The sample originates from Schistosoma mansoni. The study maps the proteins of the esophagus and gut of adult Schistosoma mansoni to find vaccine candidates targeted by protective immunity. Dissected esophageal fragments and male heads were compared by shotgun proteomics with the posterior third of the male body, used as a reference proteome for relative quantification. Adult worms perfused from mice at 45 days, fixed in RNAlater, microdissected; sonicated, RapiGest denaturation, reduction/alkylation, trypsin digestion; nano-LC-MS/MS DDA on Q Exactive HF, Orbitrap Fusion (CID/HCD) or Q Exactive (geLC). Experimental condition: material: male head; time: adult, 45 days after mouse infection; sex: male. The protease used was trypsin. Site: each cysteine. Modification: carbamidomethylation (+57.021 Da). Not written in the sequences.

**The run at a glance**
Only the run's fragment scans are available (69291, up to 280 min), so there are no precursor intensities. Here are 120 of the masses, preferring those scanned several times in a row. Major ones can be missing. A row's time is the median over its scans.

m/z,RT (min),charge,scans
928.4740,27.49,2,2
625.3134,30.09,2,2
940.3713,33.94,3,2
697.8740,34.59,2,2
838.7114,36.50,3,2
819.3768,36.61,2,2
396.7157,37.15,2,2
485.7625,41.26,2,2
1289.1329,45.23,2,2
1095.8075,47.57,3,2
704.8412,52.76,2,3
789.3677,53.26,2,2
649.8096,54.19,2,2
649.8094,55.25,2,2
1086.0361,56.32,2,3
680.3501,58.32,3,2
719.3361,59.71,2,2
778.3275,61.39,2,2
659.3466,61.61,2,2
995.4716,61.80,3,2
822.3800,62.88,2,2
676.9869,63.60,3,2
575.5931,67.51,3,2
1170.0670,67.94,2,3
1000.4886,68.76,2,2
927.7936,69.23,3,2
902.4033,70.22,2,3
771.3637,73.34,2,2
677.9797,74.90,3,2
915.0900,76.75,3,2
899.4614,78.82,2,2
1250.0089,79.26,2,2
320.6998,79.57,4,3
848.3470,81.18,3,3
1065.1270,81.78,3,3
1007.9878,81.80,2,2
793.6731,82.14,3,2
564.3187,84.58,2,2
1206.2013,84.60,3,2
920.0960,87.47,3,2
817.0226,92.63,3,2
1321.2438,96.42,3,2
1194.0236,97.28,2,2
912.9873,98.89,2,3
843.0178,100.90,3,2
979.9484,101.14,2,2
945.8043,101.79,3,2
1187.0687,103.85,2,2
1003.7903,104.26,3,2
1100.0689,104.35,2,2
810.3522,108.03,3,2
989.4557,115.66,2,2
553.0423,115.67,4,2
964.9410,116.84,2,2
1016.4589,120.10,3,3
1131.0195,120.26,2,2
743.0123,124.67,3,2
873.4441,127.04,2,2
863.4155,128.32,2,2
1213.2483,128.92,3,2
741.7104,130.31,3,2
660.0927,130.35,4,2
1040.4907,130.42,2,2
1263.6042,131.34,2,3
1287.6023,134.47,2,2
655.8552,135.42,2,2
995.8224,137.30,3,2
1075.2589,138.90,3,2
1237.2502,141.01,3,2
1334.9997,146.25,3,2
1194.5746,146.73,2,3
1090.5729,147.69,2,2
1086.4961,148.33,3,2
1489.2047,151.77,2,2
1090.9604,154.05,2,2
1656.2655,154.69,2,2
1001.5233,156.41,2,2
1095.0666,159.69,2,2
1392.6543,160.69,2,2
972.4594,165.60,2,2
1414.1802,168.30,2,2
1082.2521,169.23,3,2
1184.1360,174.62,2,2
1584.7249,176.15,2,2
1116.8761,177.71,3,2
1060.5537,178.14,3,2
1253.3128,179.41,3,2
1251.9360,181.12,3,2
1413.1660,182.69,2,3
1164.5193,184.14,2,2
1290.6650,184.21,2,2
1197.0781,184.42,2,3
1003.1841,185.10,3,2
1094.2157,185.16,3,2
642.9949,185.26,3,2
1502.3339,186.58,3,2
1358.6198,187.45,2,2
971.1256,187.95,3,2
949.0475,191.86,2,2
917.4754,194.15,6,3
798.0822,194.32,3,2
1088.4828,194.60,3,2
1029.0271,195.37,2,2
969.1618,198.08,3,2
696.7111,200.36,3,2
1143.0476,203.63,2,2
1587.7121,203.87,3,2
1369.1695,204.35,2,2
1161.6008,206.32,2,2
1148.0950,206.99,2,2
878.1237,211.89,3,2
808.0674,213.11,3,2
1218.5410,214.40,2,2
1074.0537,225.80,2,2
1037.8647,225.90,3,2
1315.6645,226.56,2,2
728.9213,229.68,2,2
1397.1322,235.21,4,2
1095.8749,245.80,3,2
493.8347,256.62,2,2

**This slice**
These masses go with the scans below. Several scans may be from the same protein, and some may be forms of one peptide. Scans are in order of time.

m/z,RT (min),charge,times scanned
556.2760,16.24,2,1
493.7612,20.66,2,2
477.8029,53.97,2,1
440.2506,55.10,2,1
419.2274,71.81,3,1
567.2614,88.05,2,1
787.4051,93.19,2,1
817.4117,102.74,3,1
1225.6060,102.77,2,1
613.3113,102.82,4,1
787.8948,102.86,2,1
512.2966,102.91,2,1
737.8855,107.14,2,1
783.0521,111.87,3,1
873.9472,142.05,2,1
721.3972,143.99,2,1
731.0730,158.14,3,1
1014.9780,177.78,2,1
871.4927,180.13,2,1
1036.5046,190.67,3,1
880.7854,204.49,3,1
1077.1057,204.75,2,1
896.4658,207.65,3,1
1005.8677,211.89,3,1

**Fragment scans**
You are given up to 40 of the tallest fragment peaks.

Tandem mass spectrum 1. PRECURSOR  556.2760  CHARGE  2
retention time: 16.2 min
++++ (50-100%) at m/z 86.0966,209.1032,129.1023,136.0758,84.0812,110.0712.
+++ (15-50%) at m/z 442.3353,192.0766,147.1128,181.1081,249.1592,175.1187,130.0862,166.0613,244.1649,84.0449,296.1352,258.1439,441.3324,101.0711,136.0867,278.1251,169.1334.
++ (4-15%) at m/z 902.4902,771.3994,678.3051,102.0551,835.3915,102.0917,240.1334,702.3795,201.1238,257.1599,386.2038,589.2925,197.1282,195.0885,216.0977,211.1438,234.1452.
Fragment annotation:
m/z 147.1128: y1 +K
m/z 244.1649: y2 +P
m/z 835.3915: y7
m/z 129.1023: y1-18
m/z 130.0862: y1-17
m/z 771.3994: y7-64
m/z 249.1592: a2
m/z 84.0449: imm Q-17
m/z 84.0812: imm K-17
m/z 86.0966: imm L/I
m/z 101.0711: imm Q
m/z 136.0758: imm Y
Hits:
1. IYSQM(+15.99)TQPK [probable]
Likely interfering peptide: AHSILANEQK/2 at m/z 555.80, with b2 209.1032, b3 296.1352, y5 589.2925, y6 702.3795, y8 902.4902

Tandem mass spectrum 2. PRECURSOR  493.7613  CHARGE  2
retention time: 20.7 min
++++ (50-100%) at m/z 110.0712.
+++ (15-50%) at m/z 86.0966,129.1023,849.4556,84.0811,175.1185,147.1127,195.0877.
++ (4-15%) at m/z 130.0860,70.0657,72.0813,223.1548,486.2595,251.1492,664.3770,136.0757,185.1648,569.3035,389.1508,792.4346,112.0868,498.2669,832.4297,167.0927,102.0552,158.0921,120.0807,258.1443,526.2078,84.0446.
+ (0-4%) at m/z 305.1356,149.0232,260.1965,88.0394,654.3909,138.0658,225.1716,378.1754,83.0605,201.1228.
Fragment annotation:
m/z 175.1185: y1 +R
m/z 664.3770: y6
m/z 792.4346: y7 +Q
m/z 849.4556: y8 +G
m/z 195.0877: b2 +HG
m/z 158.0921: y1-17
m/z 378.1754: y3-17
m/z 832.4297: y8-17
m/z 305.1356: b3-18
m/z 167.0927: a2
m/z 72.0813: imm V
m/z 84.0446: imm Q-17
m/z 86.0966: imm L/I
m/z 110.0712: imm H
m/z 112.0868: imm R-17
m/z 136.0757: imm Y
Hits:
1. HGQGLVGYR [secure]

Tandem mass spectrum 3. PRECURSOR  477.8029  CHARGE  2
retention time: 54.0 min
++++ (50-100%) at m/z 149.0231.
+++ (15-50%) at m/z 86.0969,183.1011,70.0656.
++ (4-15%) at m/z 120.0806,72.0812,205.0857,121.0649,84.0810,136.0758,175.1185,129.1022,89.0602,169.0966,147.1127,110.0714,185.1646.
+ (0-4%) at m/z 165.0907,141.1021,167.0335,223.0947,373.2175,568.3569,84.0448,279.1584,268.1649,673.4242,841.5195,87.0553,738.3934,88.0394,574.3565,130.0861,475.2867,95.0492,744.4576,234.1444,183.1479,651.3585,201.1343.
Fragment annotation:
m/z 147.1127: y1 +K
m/z 234.1444: y2 +S
m/z 475.2867: y4 +IQ
m/z 574.3565: y5 +V
m/z 673.4242: y6 +V
m/z 744.4576: y7 +A
m/z 841.5195: y8 +P
m/z 129.1022: y1-18
m/z 130.0861: y1-17
m/z 183.1479: a2
m/z 268.1649: int PAV
m/z 70.0656: imm P
m/z 72.0812: imm V
m/z 84.0448: imm Q-17
m/z 84.0810: imm K-17
m/z 86.0969: imm L/I
Hits:
1. LPAVVIQSK [secure]

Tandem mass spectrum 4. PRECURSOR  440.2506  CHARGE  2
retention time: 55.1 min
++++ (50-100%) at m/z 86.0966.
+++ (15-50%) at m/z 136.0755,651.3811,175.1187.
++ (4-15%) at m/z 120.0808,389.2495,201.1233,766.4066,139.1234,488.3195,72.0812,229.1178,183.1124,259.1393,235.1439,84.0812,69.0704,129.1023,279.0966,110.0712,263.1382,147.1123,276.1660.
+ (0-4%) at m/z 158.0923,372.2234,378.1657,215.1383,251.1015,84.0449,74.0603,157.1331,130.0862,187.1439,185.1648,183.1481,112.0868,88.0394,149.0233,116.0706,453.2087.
Fragment annotation:
m/z 175.1187: y1 +R
m/z 276.1660: y2 +T
m/z 389.2495: y3 +I
m/z 488.3195: y4 +V
m/z 651.3811: y5 +Y
m/z 766.4066: y6 +D
m/z 229.1178: b2 +ID
m/z 158.0923: y1-17
m/z 259.1393: y2-17
m/z 372.2234: y3-17
m/z 201.1233: a2
m/z 187.1439: int IT-28
m/z 215.1383: int IT
m/z 235.1439: int YV-28
m/z 251.1015: int DY-28
m/z 263.1382: int YV
m/z 279.0966: int DY
m/z 378.1657: int DYV
m/z 72.0812: imm V
m/z 74.0603: imm T
m/z 86.0966: imm L/I
m/z 88.0394: imm D
m/z 112.0868: imm R-17
m/z 136.0755: imm Y
Hits:
1. IDYVITR [secure]

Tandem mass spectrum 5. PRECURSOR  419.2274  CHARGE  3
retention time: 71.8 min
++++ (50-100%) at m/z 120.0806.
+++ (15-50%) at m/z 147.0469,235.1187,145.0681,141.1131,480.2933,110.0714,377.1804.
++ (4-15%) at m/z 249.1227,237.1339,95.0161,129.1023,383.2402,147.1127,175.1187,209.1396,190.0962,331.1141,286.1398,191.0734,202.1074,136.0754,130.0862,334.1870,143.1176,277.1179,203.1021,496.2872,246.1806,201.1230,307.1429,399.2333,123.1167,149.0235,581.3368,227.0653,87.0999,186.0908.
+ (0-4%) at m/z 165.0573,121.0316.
Fragment annotation:
m/z 147.1127: y1 +K
m/z 246.1806: y2 +V
m/z 383.2402: y3 +H
m/z 480.2933: y4 +P
m/z 581.3368: y5 +T
m/z 277.1179: b2 +FE
m/z 129.1023: y1-18
m/z 130.0862: y1-17
m/z 249.1227: a2
m/z 286.1398: int DGL
m/z 334.1870: int PHV
m/z 110.0714: imm H
m/z 120.0806: imm F
Hits:
1. FEDGLLTPHVK [secure]

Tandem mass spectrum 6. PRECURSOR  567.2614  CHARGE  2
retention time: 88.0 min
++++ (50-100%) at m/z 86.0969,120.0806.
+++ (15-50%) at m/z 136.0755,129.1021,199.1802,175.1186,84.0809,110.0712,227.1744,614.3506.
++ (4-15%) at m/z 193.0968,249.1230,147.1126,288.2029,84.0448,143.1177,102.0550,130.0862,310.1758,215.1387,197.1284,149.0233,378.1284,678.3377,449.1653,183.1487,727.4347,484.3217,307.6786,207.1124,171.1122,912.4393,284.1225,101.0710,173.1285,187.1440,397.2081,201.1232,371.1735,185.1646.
Fragment annotation:
m/z 147.1126: y1 +K
m/z 310.1758: y2 +Y
m/z 129.1021: y1-18
m/z 130.0862: y1-17
m/z 249.1230: a2
m/z 378.1284: int DDF
m/z 449.1653: int DDFA
m/z 84.0448: imm E-18
m/z 84.0809: imm K-17
m/z 102.0550: imm E
m/z 120.0806: imm F
m/z 136.0755: imm Y
Hits:
1. FEDDFAVYK [probable]

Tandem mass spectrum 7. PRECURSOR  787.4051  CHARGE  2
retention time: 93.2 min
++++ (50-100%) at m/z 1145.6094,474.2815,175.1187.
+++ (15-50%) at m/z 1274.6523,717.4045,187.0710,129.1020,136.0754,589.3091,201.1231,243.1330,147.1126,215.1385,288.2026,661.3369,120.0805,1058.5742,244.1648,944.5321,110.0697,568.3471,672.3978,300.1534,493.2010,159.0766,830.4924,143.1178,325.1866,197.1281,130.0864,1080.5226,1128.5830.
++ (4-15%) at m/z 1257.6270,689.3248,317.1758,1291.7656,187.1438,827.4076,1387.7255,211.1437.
Fragment annotation:
m/z 175.1187: y1 +R
m/z 288.2026: y2 +I
m/z 474.2815: y3 +W
m/z 589.3091: y4 +D
m/z 717.4045: y5 +K
m/z 830.4924: y6 +I
m/z 944.5321: y7 +N
m/z 1058.5742: y8 +N
m/z 1145.6094: y9 +S
m/z 1274.6523: y10 +E
m/z 1387.7255: y11 +L
m/z 187.0710: b2 +GE
m/z 300.1534: b3 +L
m/z 1128.5830: y9-17
m/z 1257.6270: y10-17
m/z 159.0766: a2
m/z 215.1385: int EL-28
m/z 243.1330: int EL
Hits:
1. GELESNNIKDWIR [secure]

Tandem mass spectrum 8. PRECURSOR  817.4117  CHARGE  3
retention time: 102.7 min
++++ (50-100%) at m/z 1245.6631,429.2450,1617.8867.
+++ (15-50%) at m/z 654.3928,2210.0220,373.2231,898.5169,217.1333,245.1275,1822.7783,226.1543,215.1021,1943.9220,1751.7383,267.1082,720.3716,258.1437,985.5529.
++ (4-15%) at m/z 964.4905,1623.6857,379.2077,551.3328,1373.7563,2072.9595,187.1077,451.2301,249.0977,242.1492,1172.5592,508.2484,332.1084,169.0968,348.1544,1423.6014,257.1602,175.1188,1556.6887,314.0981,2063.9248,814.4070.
Fragment annotation:
m/z 429.2450: y4
m/z 654.3928: y6 +PK
m/z 898.5169: y8 +PF
m/z 985.5529: y9 +S
m/z 1245.6631: y11 +PY
m/z 1373.7563: y12 +K
m/z 1617.8867: y14 +PF
m/z 215.1021: b2 +VD
m/z 187.1077: a2
m/z 217.1333: int PF-28
m/z 226.1543: int KP
m/z 245.1275: int PF
m/z 314.0981: int SDE-18
m/z 332.1084: int SDE
m/z 348.1544: int PYS
m/z 373.2231: int PFK
m/z 720.3716: int PFKPYS
Hits:
1. VDSSDESIPFKPYSPFPKPQGK [probable]

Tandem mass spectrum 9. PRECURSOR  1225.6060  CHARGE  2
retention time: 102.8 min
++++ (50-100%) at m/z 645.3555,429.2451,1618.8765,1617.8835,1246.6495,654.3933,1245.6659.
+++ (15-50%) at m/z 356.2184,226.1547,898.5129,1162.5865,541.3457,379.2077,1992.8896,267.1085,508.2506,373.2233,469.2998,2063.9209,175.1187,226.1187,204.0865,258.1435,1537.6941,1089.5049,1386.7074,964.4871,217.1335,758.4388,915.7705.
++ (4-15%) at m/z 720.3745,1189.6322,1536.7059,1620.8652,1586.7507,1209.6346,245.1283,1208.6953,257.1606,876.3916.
The same neutral mass as scan 8, at another charge and at about the same time. The peaks in common include that scan's y4, y6, y8, y11 and y14.
Fragment annotation:
m/z 429.2451: y4
m/z 654.3933: y6 +PK
m/z 898.5129: y8 +PF
m/z 1245.6659: y11 +PYS
m/z 1617.8835: y14 +PFK
m/z 373.2233: int PFK
m/z 720.3745: int PFKPYS
m/z 1618.8765: y14 13C
Hits:
1. VDSSDESIPFKPYSPFPKPQGK [uncertain]

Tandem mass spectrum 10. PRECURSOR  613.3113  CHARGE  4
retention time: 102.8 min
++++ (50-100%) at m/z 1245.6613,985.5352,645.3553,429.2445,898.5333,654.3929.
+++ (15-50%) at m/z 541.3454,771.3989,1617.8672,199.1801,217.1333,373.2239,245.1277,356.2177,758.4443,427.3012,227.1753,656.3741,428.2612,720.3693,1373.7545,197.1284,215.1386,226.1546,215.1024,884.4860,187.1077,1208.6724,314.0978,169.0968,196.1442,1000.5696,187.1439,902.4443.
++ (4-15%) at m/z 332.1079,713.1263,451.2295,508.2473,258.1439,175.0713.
The same neutral mass as scan 8, in a different charge state and at about the same time. The peaks in common include that scan's b2, y4, y6, y9, y11, y12 and y14.
Fragment annotation:
m/z 429.2445: y4
m/z 654.3929: y6 +PK
m/z 985.5352: y9 +SPF
m/z 1245.6613: y11 +PY
m/z 1373.7545: y12 +K
m/z 1617.8672: y14 +PF
m/z 215.1024: b2 +VD
m/z 187.1077: a2
m/z 314.0978: int SDE-18
m/z 332.1079: int SDE
m/z 373.2239: int PFK
m/z 720.3693: int PFKPYS
Hits:
1. VDSSDESIPFKPYSPFPKPQGK [probable]

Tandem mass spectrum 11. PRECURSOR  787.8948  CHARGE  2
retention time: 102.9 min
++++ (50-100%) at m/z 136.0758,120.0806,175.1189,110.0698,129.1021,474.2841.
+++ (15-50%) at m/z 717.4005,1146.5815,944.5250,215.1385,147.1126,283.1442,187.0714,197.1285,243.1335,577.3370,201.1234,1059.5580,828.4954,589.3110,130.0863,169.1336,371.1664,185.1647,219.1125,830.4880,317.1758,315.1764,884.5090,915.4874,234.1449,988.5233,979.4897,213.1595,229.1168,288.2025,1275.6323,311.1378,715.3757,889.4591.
Against scan 7, the neutral mass is about 0.98 Da heavier. Recurring here: that scan's b2, y1, y2, y3, y4, y5, y6 and y7. Shifted by that mass: scan 7's y8 to 1059.5580, y9 to 1146.5815, y10 to 1275.6323.
Fragment annotation:
m/z 175.1189: y1 +R
m/z 288.2025: y2 +I
m/z 474.2841: y3 +W
m/z 589.3110: y4 +D
m/z 717.4005: y5 +K
m/z 830.4880: y6 +I
m/z 944.5250: y7 +N
m/z 1059.5580: y8 +N(+0.98)
m/z 1146.5815: y9 +S
m/z 1275.6323: y10 +E
m/z 187.0714: b2 +GE
Hits:
1. GELESN(+0.98)NIKDWIR [secure]

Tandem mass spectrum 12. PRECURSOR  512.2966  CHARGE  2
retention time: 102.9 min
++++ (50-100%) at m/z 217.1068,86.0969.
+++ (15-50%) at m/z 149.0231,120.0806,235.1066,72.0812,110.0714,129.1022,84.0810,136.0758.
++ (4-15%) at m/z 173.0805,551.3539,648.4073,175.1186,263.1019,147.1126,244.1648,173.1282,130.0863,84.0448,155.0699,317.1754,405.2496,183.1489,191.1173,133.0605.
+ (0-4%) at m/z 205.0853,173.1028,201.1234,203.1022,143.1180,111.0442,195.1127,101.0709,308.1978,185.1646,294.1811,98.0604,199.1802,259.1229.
Fragment annotation:
m/z 147.1126: y1 +K
m/z 244.1648: y2 +P
m/z 551.3539: y5 +PPL
m/z 648.4073: y6 +P
m/z 263.1019: b2 +DF
m/z 129.1022: y1-18
m/z 130.0863: y1-17
m/z 235.1066: a2
m/z 308.1978: int IPP
m/z 405.2496: int IPPP
m/z 84.0810: imm K-17
m/z 86.0969: imm L/I
m/z 120.0806: imm F
Hits:
1. DFIPPPLPK [secure]

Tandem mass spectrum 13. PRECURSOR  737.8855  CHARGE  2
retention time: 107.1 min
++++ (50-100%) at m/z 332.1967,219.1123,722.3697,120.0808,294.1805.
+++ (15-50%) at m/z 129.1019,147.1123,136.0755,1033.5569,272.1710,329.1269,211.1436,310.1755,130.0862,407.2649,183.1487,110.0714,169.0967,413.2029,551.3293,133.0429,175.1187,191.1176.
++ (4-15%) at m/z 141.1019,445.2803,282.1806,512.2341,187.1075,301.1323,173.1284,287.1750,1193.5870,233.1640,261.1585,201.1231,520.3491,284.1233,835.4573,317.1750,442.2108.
Fragment annotation:
m/z 147.1123: y1 +K
m/z 310.1755: y2 +Y
m/z 512.2341: y4 +SD
m/z 722.3697: y6 +PL
m/z 835.4573: y7 +L
m/z 1033.5569: y9 +PT
m/z 1193.5870: y10 +C
m/z 211.1436: b2 +LP
m/z 282.1806: b3 +A
m/z 442.2108: b4 +C
m/z 129.1019: y1-18
m/z 130.0862: y1-17
m/z 183.1487: a2
m/z 329.1269: int PAC
m/z 413.2029: int PLSD
m/z 133.0429: imm C(cam)
m/z 136.0755: imm Y
Hits:
1. LPACPTLPLSDYK [secure]

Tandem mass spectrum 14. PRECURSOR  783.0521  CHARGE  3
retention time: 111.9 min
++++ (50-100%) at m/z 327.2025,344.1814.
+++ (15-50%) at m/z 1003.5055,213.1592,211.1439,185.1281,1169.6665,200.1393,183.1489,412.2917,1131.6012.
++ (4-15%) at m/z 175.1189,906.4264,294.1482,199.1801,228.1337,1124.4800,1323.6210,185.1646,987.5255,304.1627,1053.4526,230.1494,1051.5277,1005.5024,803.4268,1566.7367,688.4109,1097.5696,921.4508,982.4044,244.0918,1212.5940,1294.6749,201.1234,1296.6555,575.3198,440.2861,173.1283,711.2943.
Fragment annotation:
m/z 575.3198: y5
m/z 1003.5055: y9
m/z 1131.6012: y10 +K
m/z 1294.6749: y11 +Y
m/z 921.4508: y16^2
m/z 230.1494: b2 +TK
Hits:
1. TKFEDDFAVYKGELESNNIK [probable]

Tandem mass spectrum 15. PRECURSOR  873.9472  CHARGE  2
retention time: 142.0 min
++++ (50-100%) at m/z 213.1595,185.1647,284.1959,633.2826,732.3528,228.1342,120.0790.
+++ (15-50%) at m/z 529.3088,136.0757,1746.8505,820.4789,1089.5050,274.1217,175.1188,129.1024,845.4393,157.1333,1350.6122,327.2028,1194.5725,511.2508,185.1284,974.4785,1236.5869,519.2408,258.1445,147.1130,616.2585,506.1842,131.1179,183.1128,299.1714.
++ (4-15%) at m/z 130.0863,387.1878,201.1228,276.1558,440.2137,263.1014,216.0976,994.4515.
Fragment annotation:
m/z 147.1130: y1 +K
m/z 276.1558: y2 +E
m/z 519.2408: y4 +NE
m/z 633.2826: y5 +N
m/z 732.3528: y6 +V
m/z 845.4393: y7 +I
m/z 974.4785: y8 +E
m/z 1089.5050: y9 +D
m/z 1350.6122: y11 +NF
m/z 213.1595: b2 +LV
m/z 284.1959: b3 +A
m/z 129.1024: y1-18
m/z 130.0863: y1-17
m/z 258.1445: y2-18
m/z 387.1878: y3-18
m/z 616.2585: y5-17
m/z 185.1647: a2
m/z 157.1333: int AL-28
m/z 185.1284: int AL
m/z 228.1342: int LN
m/z 263.1014: int FD
m/z 299.1714: int ALN
m/z 327.2028: int IVN
m/z 506.1842: int NFDE
m/z 120.0790: imm F
Hits:
1. LVALNFDEIVNNEEK [secure]

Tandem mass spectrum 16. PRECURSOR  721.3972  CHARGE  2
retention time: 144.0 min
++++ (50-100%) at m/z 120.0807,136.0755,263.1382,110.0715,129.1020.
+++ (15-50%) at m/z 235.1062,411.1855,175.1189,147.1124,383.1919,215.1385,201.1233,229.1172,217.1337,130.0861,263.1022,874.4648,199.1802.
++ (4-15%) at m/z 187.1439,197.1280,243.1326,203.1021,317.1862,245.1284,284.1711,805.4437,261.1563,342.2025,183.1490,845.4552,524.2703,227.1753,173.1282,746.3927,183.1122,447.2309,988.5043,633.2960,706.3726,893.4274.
Fragment annotation:
m/z 147.1124: y1 +K
m/z 261.1563: y2 +N
m/z 706.3726: y7
m/z 805.4437: y8 +V
m/z 411.1855: b4
m/z 524.2703: b5 +L
m/z 129.1020: y1-18
m/z 130.0861: y1-17
m/z 383.1919: a4
Hits:
1. (-17.03)-QADLLIVSGTVTNK [probable]

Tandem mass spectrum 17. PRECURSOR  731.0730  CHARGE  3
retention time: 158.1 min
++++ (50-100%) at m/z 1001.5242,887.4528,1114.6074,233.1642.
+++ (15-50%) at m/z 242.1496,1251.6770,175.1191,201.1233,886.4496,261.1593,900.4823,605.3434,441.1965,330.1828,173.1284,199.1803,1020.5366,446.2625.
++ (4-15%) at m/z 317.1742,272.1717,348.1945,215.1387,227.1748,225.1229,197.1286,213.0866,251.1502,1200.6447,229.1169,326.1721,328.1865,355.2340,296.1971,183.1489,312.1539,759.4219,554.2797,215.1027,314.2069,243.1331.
Fragment annotation:
m/z 175.1191: y1 +R
m/z 272.1717: y2 +P
m/z 900.4823: y8
m/z 1001.5242: y9 +T
m/z 1114.6074: y10 +I
m/z 1251.6770: y11 +H
m/z 242.1496: b2 +LQ
m/z 355.2340: b3 +L
m/z 225.1229: b2-17
m/z 326.1721: int EVP
Hits:
1. LQLLTEELHITSAELEVPR [probable]

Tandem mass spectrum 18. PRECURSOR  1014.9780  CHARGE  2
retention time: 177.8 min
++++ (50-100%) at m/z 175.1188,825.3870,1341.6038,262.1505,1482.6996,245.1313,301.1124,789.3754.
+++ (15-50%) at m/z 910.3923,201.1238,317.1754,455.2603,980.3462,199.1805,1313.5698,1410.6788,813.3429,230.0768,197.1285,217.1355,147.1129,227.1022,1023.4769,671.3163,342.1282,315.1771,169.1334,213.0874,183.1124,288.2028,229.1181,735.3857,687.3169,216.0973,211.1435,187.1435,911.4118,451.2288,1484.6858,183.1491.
Fragment annotation: none made
Hits: unidentified

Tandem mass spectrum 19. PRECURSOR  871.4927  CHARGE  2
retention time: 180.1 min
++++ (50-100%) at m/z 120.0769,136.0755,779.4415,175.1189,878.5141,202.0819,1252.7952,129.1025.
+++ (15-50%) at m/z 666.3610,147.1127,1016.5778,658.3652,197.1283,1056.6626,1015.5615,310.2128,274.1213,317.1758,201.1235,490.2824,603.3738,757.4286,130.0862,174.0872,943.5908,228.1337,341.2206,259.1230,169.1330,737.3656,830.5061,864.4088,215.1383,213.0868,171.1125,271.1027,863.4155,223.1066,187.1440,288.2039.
Fragment annotation:
m/z 147.1127: y1 +K
m/z 490.2824: y4 +ETL
m/z 603.3738: y5 +I
m/z 830.5061: y7 +NL
m/z 943.5908: y8 +L
m/z 1056.6626: y9 +L
m/z 1252.7952: y11 +PV
m/z 202.0819: b2 +NS
m/z 129.1025: y1-18
m/z 130.0862: y1-17
m/z 271.1027: b3-18
m/z 174.0872: a2
m/z 310.2128: int PVL
m/z 341.2206: int LLN
Hits:
1. NSSNSPVLLNLIETLK [probable]

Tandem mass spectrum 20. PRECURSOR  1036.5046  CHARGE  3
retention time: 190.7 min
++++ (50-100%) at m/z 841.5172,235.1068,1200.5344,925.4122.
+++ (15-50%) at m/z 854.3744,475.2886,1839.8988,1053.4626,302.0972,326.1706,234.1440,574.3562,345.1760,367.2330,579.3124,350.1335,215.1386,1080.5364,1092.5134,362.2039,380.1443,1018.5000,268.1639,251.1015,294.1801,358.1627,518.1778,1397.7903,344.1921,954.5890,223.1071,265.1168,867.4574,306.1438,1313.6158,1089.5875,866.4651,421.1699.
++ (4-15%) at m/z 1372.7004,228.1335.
Compared with scan 3, this peptide measures about 2152.90 Da heavier. Recurring here: that scan's y2, y4, y5 and y8.
Fragment annotation:
m/z 234.1440: y2 +SK
m/z 362.2039: y3 +Q
m/z 475.2886: y4 +I
m/z 574.3562: y5 +V
m/z 841.5172: y8 +PAV
m/z 954.5890: y9 +L
m/z 1397.7903: y13
m/z 235.1068: b2 +SF
m/z 306.1438: b3 +A
m/z 421.1699: b4 +D
m/z 344.1921: y3-18
m/z 345.1760: y3-17
m/z 518.1778: b5-18
m/z 268.1639: int PAV
m/z 302.0972: int ADD
m/z 350.1335: int DFS
m/z 367.2330: int PAVV
m/z 380.1443: int SYE
Hits:
1. SFADDFSYEISDYGIEADKLPAVVIQSK [probable]

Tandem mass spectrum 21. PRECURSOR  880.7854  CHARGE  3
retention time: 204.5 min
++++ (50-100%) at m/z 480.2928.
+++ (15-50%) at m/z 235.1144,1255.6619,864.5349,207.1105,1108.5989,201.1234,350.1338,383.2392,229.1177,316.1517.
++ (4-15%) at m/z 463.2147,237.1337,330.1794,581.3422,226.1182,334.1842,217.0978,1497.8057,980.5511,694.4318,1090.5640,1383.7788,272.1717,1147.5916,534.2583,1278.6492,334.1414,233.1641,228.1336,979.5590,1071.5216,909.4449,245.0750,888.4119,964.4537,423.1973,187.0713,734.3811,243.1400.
Compared with scan 5, this peptide measures about 1384.67 Da heavier. Shared peaks include scan 5's y3, y4 and y5.
Fragment annotation:
m/z 383.2392: y3 +HVK
m/z 480.2928: y4 +P
m/z 581.3422: y5 +T
m/z 694.4318: y6 +L
m/z 864.5349: y8 +GL
m/z 979.5590: y9 +D
m/z 1108.5989: y10 +E
m/z 1255.6619: y11 +F
m/z 1383.7788: y12 +K
m/z 1497.8057: y13 +N
m/z 463.2147: b4
m/z 534.2583: b5 +A
m/z 217.0978: b2-18
m/z 330.1794: b3-18
m/z 207.1105: a2
m/z 187.0713: int DA
m/z 201.1234: int SL
m/z 228.1336: int LN
m/z 229.1177: int LD
m/z 237.1337: int HV
m/z 245.0750: int ED
m/z 316.1517: int SLD
m/z 334.1414: int DAF
m/z 350.1338: int FSD
Hits:
1. FSLDAFSDFLNKFEDGLLTPHVK [secure]

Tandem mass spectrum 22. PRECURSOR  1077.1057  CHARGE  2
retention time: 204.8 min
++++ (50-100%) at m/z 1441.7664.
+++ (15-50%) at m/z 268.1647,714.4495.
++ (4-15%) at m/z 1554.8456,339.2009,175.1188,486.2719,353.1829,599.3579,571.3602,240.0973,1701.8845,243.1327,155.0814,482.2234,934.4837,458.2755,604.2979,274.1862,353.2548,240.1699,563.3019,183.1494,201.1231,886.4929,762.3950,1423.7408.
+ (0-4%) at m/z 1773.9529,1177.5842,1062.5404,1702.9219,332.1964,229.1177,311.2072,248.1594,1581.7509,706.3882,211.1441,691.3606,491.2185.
Fragment annotation:
m/z 175.1188: y1 +R
m/z 714.4495: y6
m/z 886.4929: y8 +GD
m/z 1441.7664: y14
m/z 1554.8456: y15 +L
m/z 211.1441: b2 +IP
m/z 268.1647: b3 +G
m/z 599.3579: b6 +IAF
m/z 1423.7408: y14-18
m/z 183.1494: a2
m/z 240.1699: a3
m/z 571.3602: a6
m/z 155.0814: int PG
m/z 201.1231: int DL-28
m/z 229.1177: int DL
m/z 243.1327: int LE
m/z 332.1964: int IAF
m/z 339.2009: int PGIA
m/z 486.2719: int PGIAF
Hits:
1. IPGIAFLPANSSVGDLLEALR [probable]
Likely interfering peptide: QQLESELEEVVDRLEEQDGATAAQSDLTK/3 at m/z 1077.86, with y2 248.1594, y5 563.3019, y6 691.3606, y7 762.3950, y9 934.4837, y11 1062.5404

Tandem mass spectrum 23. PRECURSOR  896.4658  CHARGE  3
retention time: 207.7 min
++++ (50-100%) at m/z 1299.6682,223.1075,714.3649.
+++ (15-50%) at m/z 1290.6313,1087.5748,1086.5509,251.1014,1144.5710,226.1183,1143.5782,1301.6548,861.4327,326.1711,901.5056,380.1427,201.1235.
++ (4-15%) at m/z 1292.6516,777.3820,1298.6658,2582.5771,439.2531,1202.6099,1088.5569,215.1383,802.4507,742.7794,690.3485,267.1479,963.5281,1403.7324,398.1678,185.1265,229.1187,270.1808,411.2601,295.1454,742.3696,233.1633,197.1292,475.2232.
Fragment annotation:
m/z 714.3649: y5
m/z 861.4327: y6 +F
m/z 1086.5509: y8 +PQ
m/z 1143.5782: y9 +G
m/z 1290.6313: y10 +F
m/z 1403.7324: y11 +I
m/z 226.1183: b3-18
m/z 326.1711: int PLD
m/z 439.2531: int PLDI
Hits:
1. GSVSPAFTPLDIVIFGPQFPQWQR [probable]

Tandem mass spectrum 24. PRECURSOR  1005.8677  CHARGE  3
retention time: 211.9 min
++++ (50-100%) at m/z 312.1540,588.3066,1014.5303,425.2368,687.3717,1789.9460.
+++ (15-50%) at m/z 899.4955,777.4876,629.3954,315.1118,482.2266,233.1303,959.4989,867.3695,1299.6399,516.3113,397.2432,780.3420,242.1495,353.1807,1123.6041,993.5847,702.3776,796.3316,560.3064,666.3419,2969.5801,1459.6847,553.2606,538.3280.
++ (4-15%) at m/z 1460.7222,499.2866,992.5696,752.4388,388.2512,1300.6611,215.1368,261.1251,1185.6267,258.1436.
Fragment annotation:
m/z 388.2512: y3 +LQK
m/z 516.3113: y4 +Q
m/z 629.3954: y5 +L
m/z 992.5696: y8 +YSI
m/z 1123.6041: y9 +M
m/z 538.3280: b5
m/z 258.1436: y2-17
m/z 499.2866: y4-17
Hits:
1. IIPVDIYVPGCPPSAEALMYSILQLQK [uncertain]

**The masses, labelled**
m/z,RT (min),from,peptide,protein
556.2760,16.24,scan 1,IYSQM(+15.99)TQPK,Putative nadh-plastoquinone oxidoreductase (G4V5Q1)
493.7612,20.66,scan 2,HGQGLVGYR,Probable protein disulfide-isomerase ER-60 (P38658)
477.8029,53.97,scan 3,LPAVVIQSK,Probable protein disulfide-isomerase ER-60 (P38658)
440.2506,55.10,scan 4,IDYVITR,Putative nadh-plastoquinone oxidoreductase (G4V5Q1)
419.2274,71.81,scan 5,FEDGLLTPHVK,Probable protein disulfide-isomerase ER-60 (P38658)
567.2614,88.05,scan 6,FEDDFAVYK,Probable protein disulfide-isomerase ER-60 (P38658)
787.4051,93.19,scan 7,GELESNNIKDWIR,Probable protein disulfide-isomerase ER-60 (P38658)
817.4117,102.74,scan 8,VDSSDESIPFKPYSPFPKPQGK,Putative nadh-plastoquinone oxidoreductase (G4V5Q1)
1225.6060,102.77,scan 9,VDSSDESIPFKPYSPFPKPQGK (uncertain),"Putative nadh-plastoquinone oxidoreductase (G4V5Q1), if the peptide is right"
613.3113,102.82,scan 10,VDSSDESIPFKPYSPFPKPQGK,Putative nadh-plastoquinone oxidoreductase (G4V5Q1)
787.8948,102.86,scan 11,GELESN(+0.98)NIKDWIR,Probable protein disulfide-isomerase ER-60 (P38658)
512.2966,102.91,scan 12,DFIPPPLPK,Protein odr-4 homolog (A0A3Q0KF91)
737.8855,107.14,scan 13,LPACPTLPLSDYK,Protein odr-4 homolog (A0A3Q0KF91)
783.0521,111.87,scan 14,TKFEDDFAVYKGELESNNIK,Probable protein disulfide-isomerase ER-60 (P38658)
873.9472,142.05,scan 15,LVALNFDEIVNNEEK,Probable protein disulfide-isomerase ER-60 (P38658)
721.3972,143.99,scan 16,(-17.03)-QADLLIVSGTVTNK,Putative nadh-plastoquinone oxidoreductase (G4V5Q1)
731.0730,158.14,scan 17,LQLLTEELHITSAELEVPR,Protein odr-4 homolog (A0A3Q0KF91)
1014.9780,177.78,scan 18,unknown,-
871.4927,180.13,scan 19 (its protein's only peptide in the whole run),NSSNSPVLLNLIETLK,LisH domain-containing protein (A0A5K4FC28) (rests on one peptide)
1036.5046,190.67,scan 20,SFADDFSYEISDYGIEADKLPAVVIQSK,Probable protein disulfide-isomerase ER-60 (P38658)
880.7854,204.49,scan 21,FSLDAFSDFLNKFEDGLLTPHVK,Probable protein disulfide-isomerase ER-60 (P38658)
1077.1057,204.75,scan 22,IPGIAFLPANSSVGDLLEALR,Protein odr-4 homolog (A0A3Q0KF91)
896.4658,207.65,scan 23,GSVSPAFTPLDIVIFGPQFPQWQR,Protein odr-4 homolog (A0A3Q0KF91)
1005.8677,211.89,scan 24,IIPVDIYVPGCPPSAEALMYSILQLQK (uncertain),"Putative nadh-plastoquinone oxidoreductase (G4V5Q1), if the peptide is right"

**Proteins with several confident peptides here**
- Scans 1, 4, 8, 10 and 16: 4 peptides of Putative nadh-plastoquinone oxidoreductase (G4V5Q1). These scans cover residues 32-60, 110-123 and 131-139 of its 207 residues. Scans 9 and 24 may belong here too.
- Scans 2, 3, 5, 6, 7, 11, 14, 15, 20 and 21: 9 peptides of Probable protein disulfide-isomerase ER-60 (P38658). These scans cover residues 202-225, 227-235, 290-317, 326-348 and 363-377 of its 484 residues.
- Scans 12, 13, 17, 22 and 23: 5 peptides of Protein odr-4 homolog (A0A3Q0KF91). These scans cover residues 281-304, 346-366, 377-395, 406-418 and 546-554 of its 556 residues.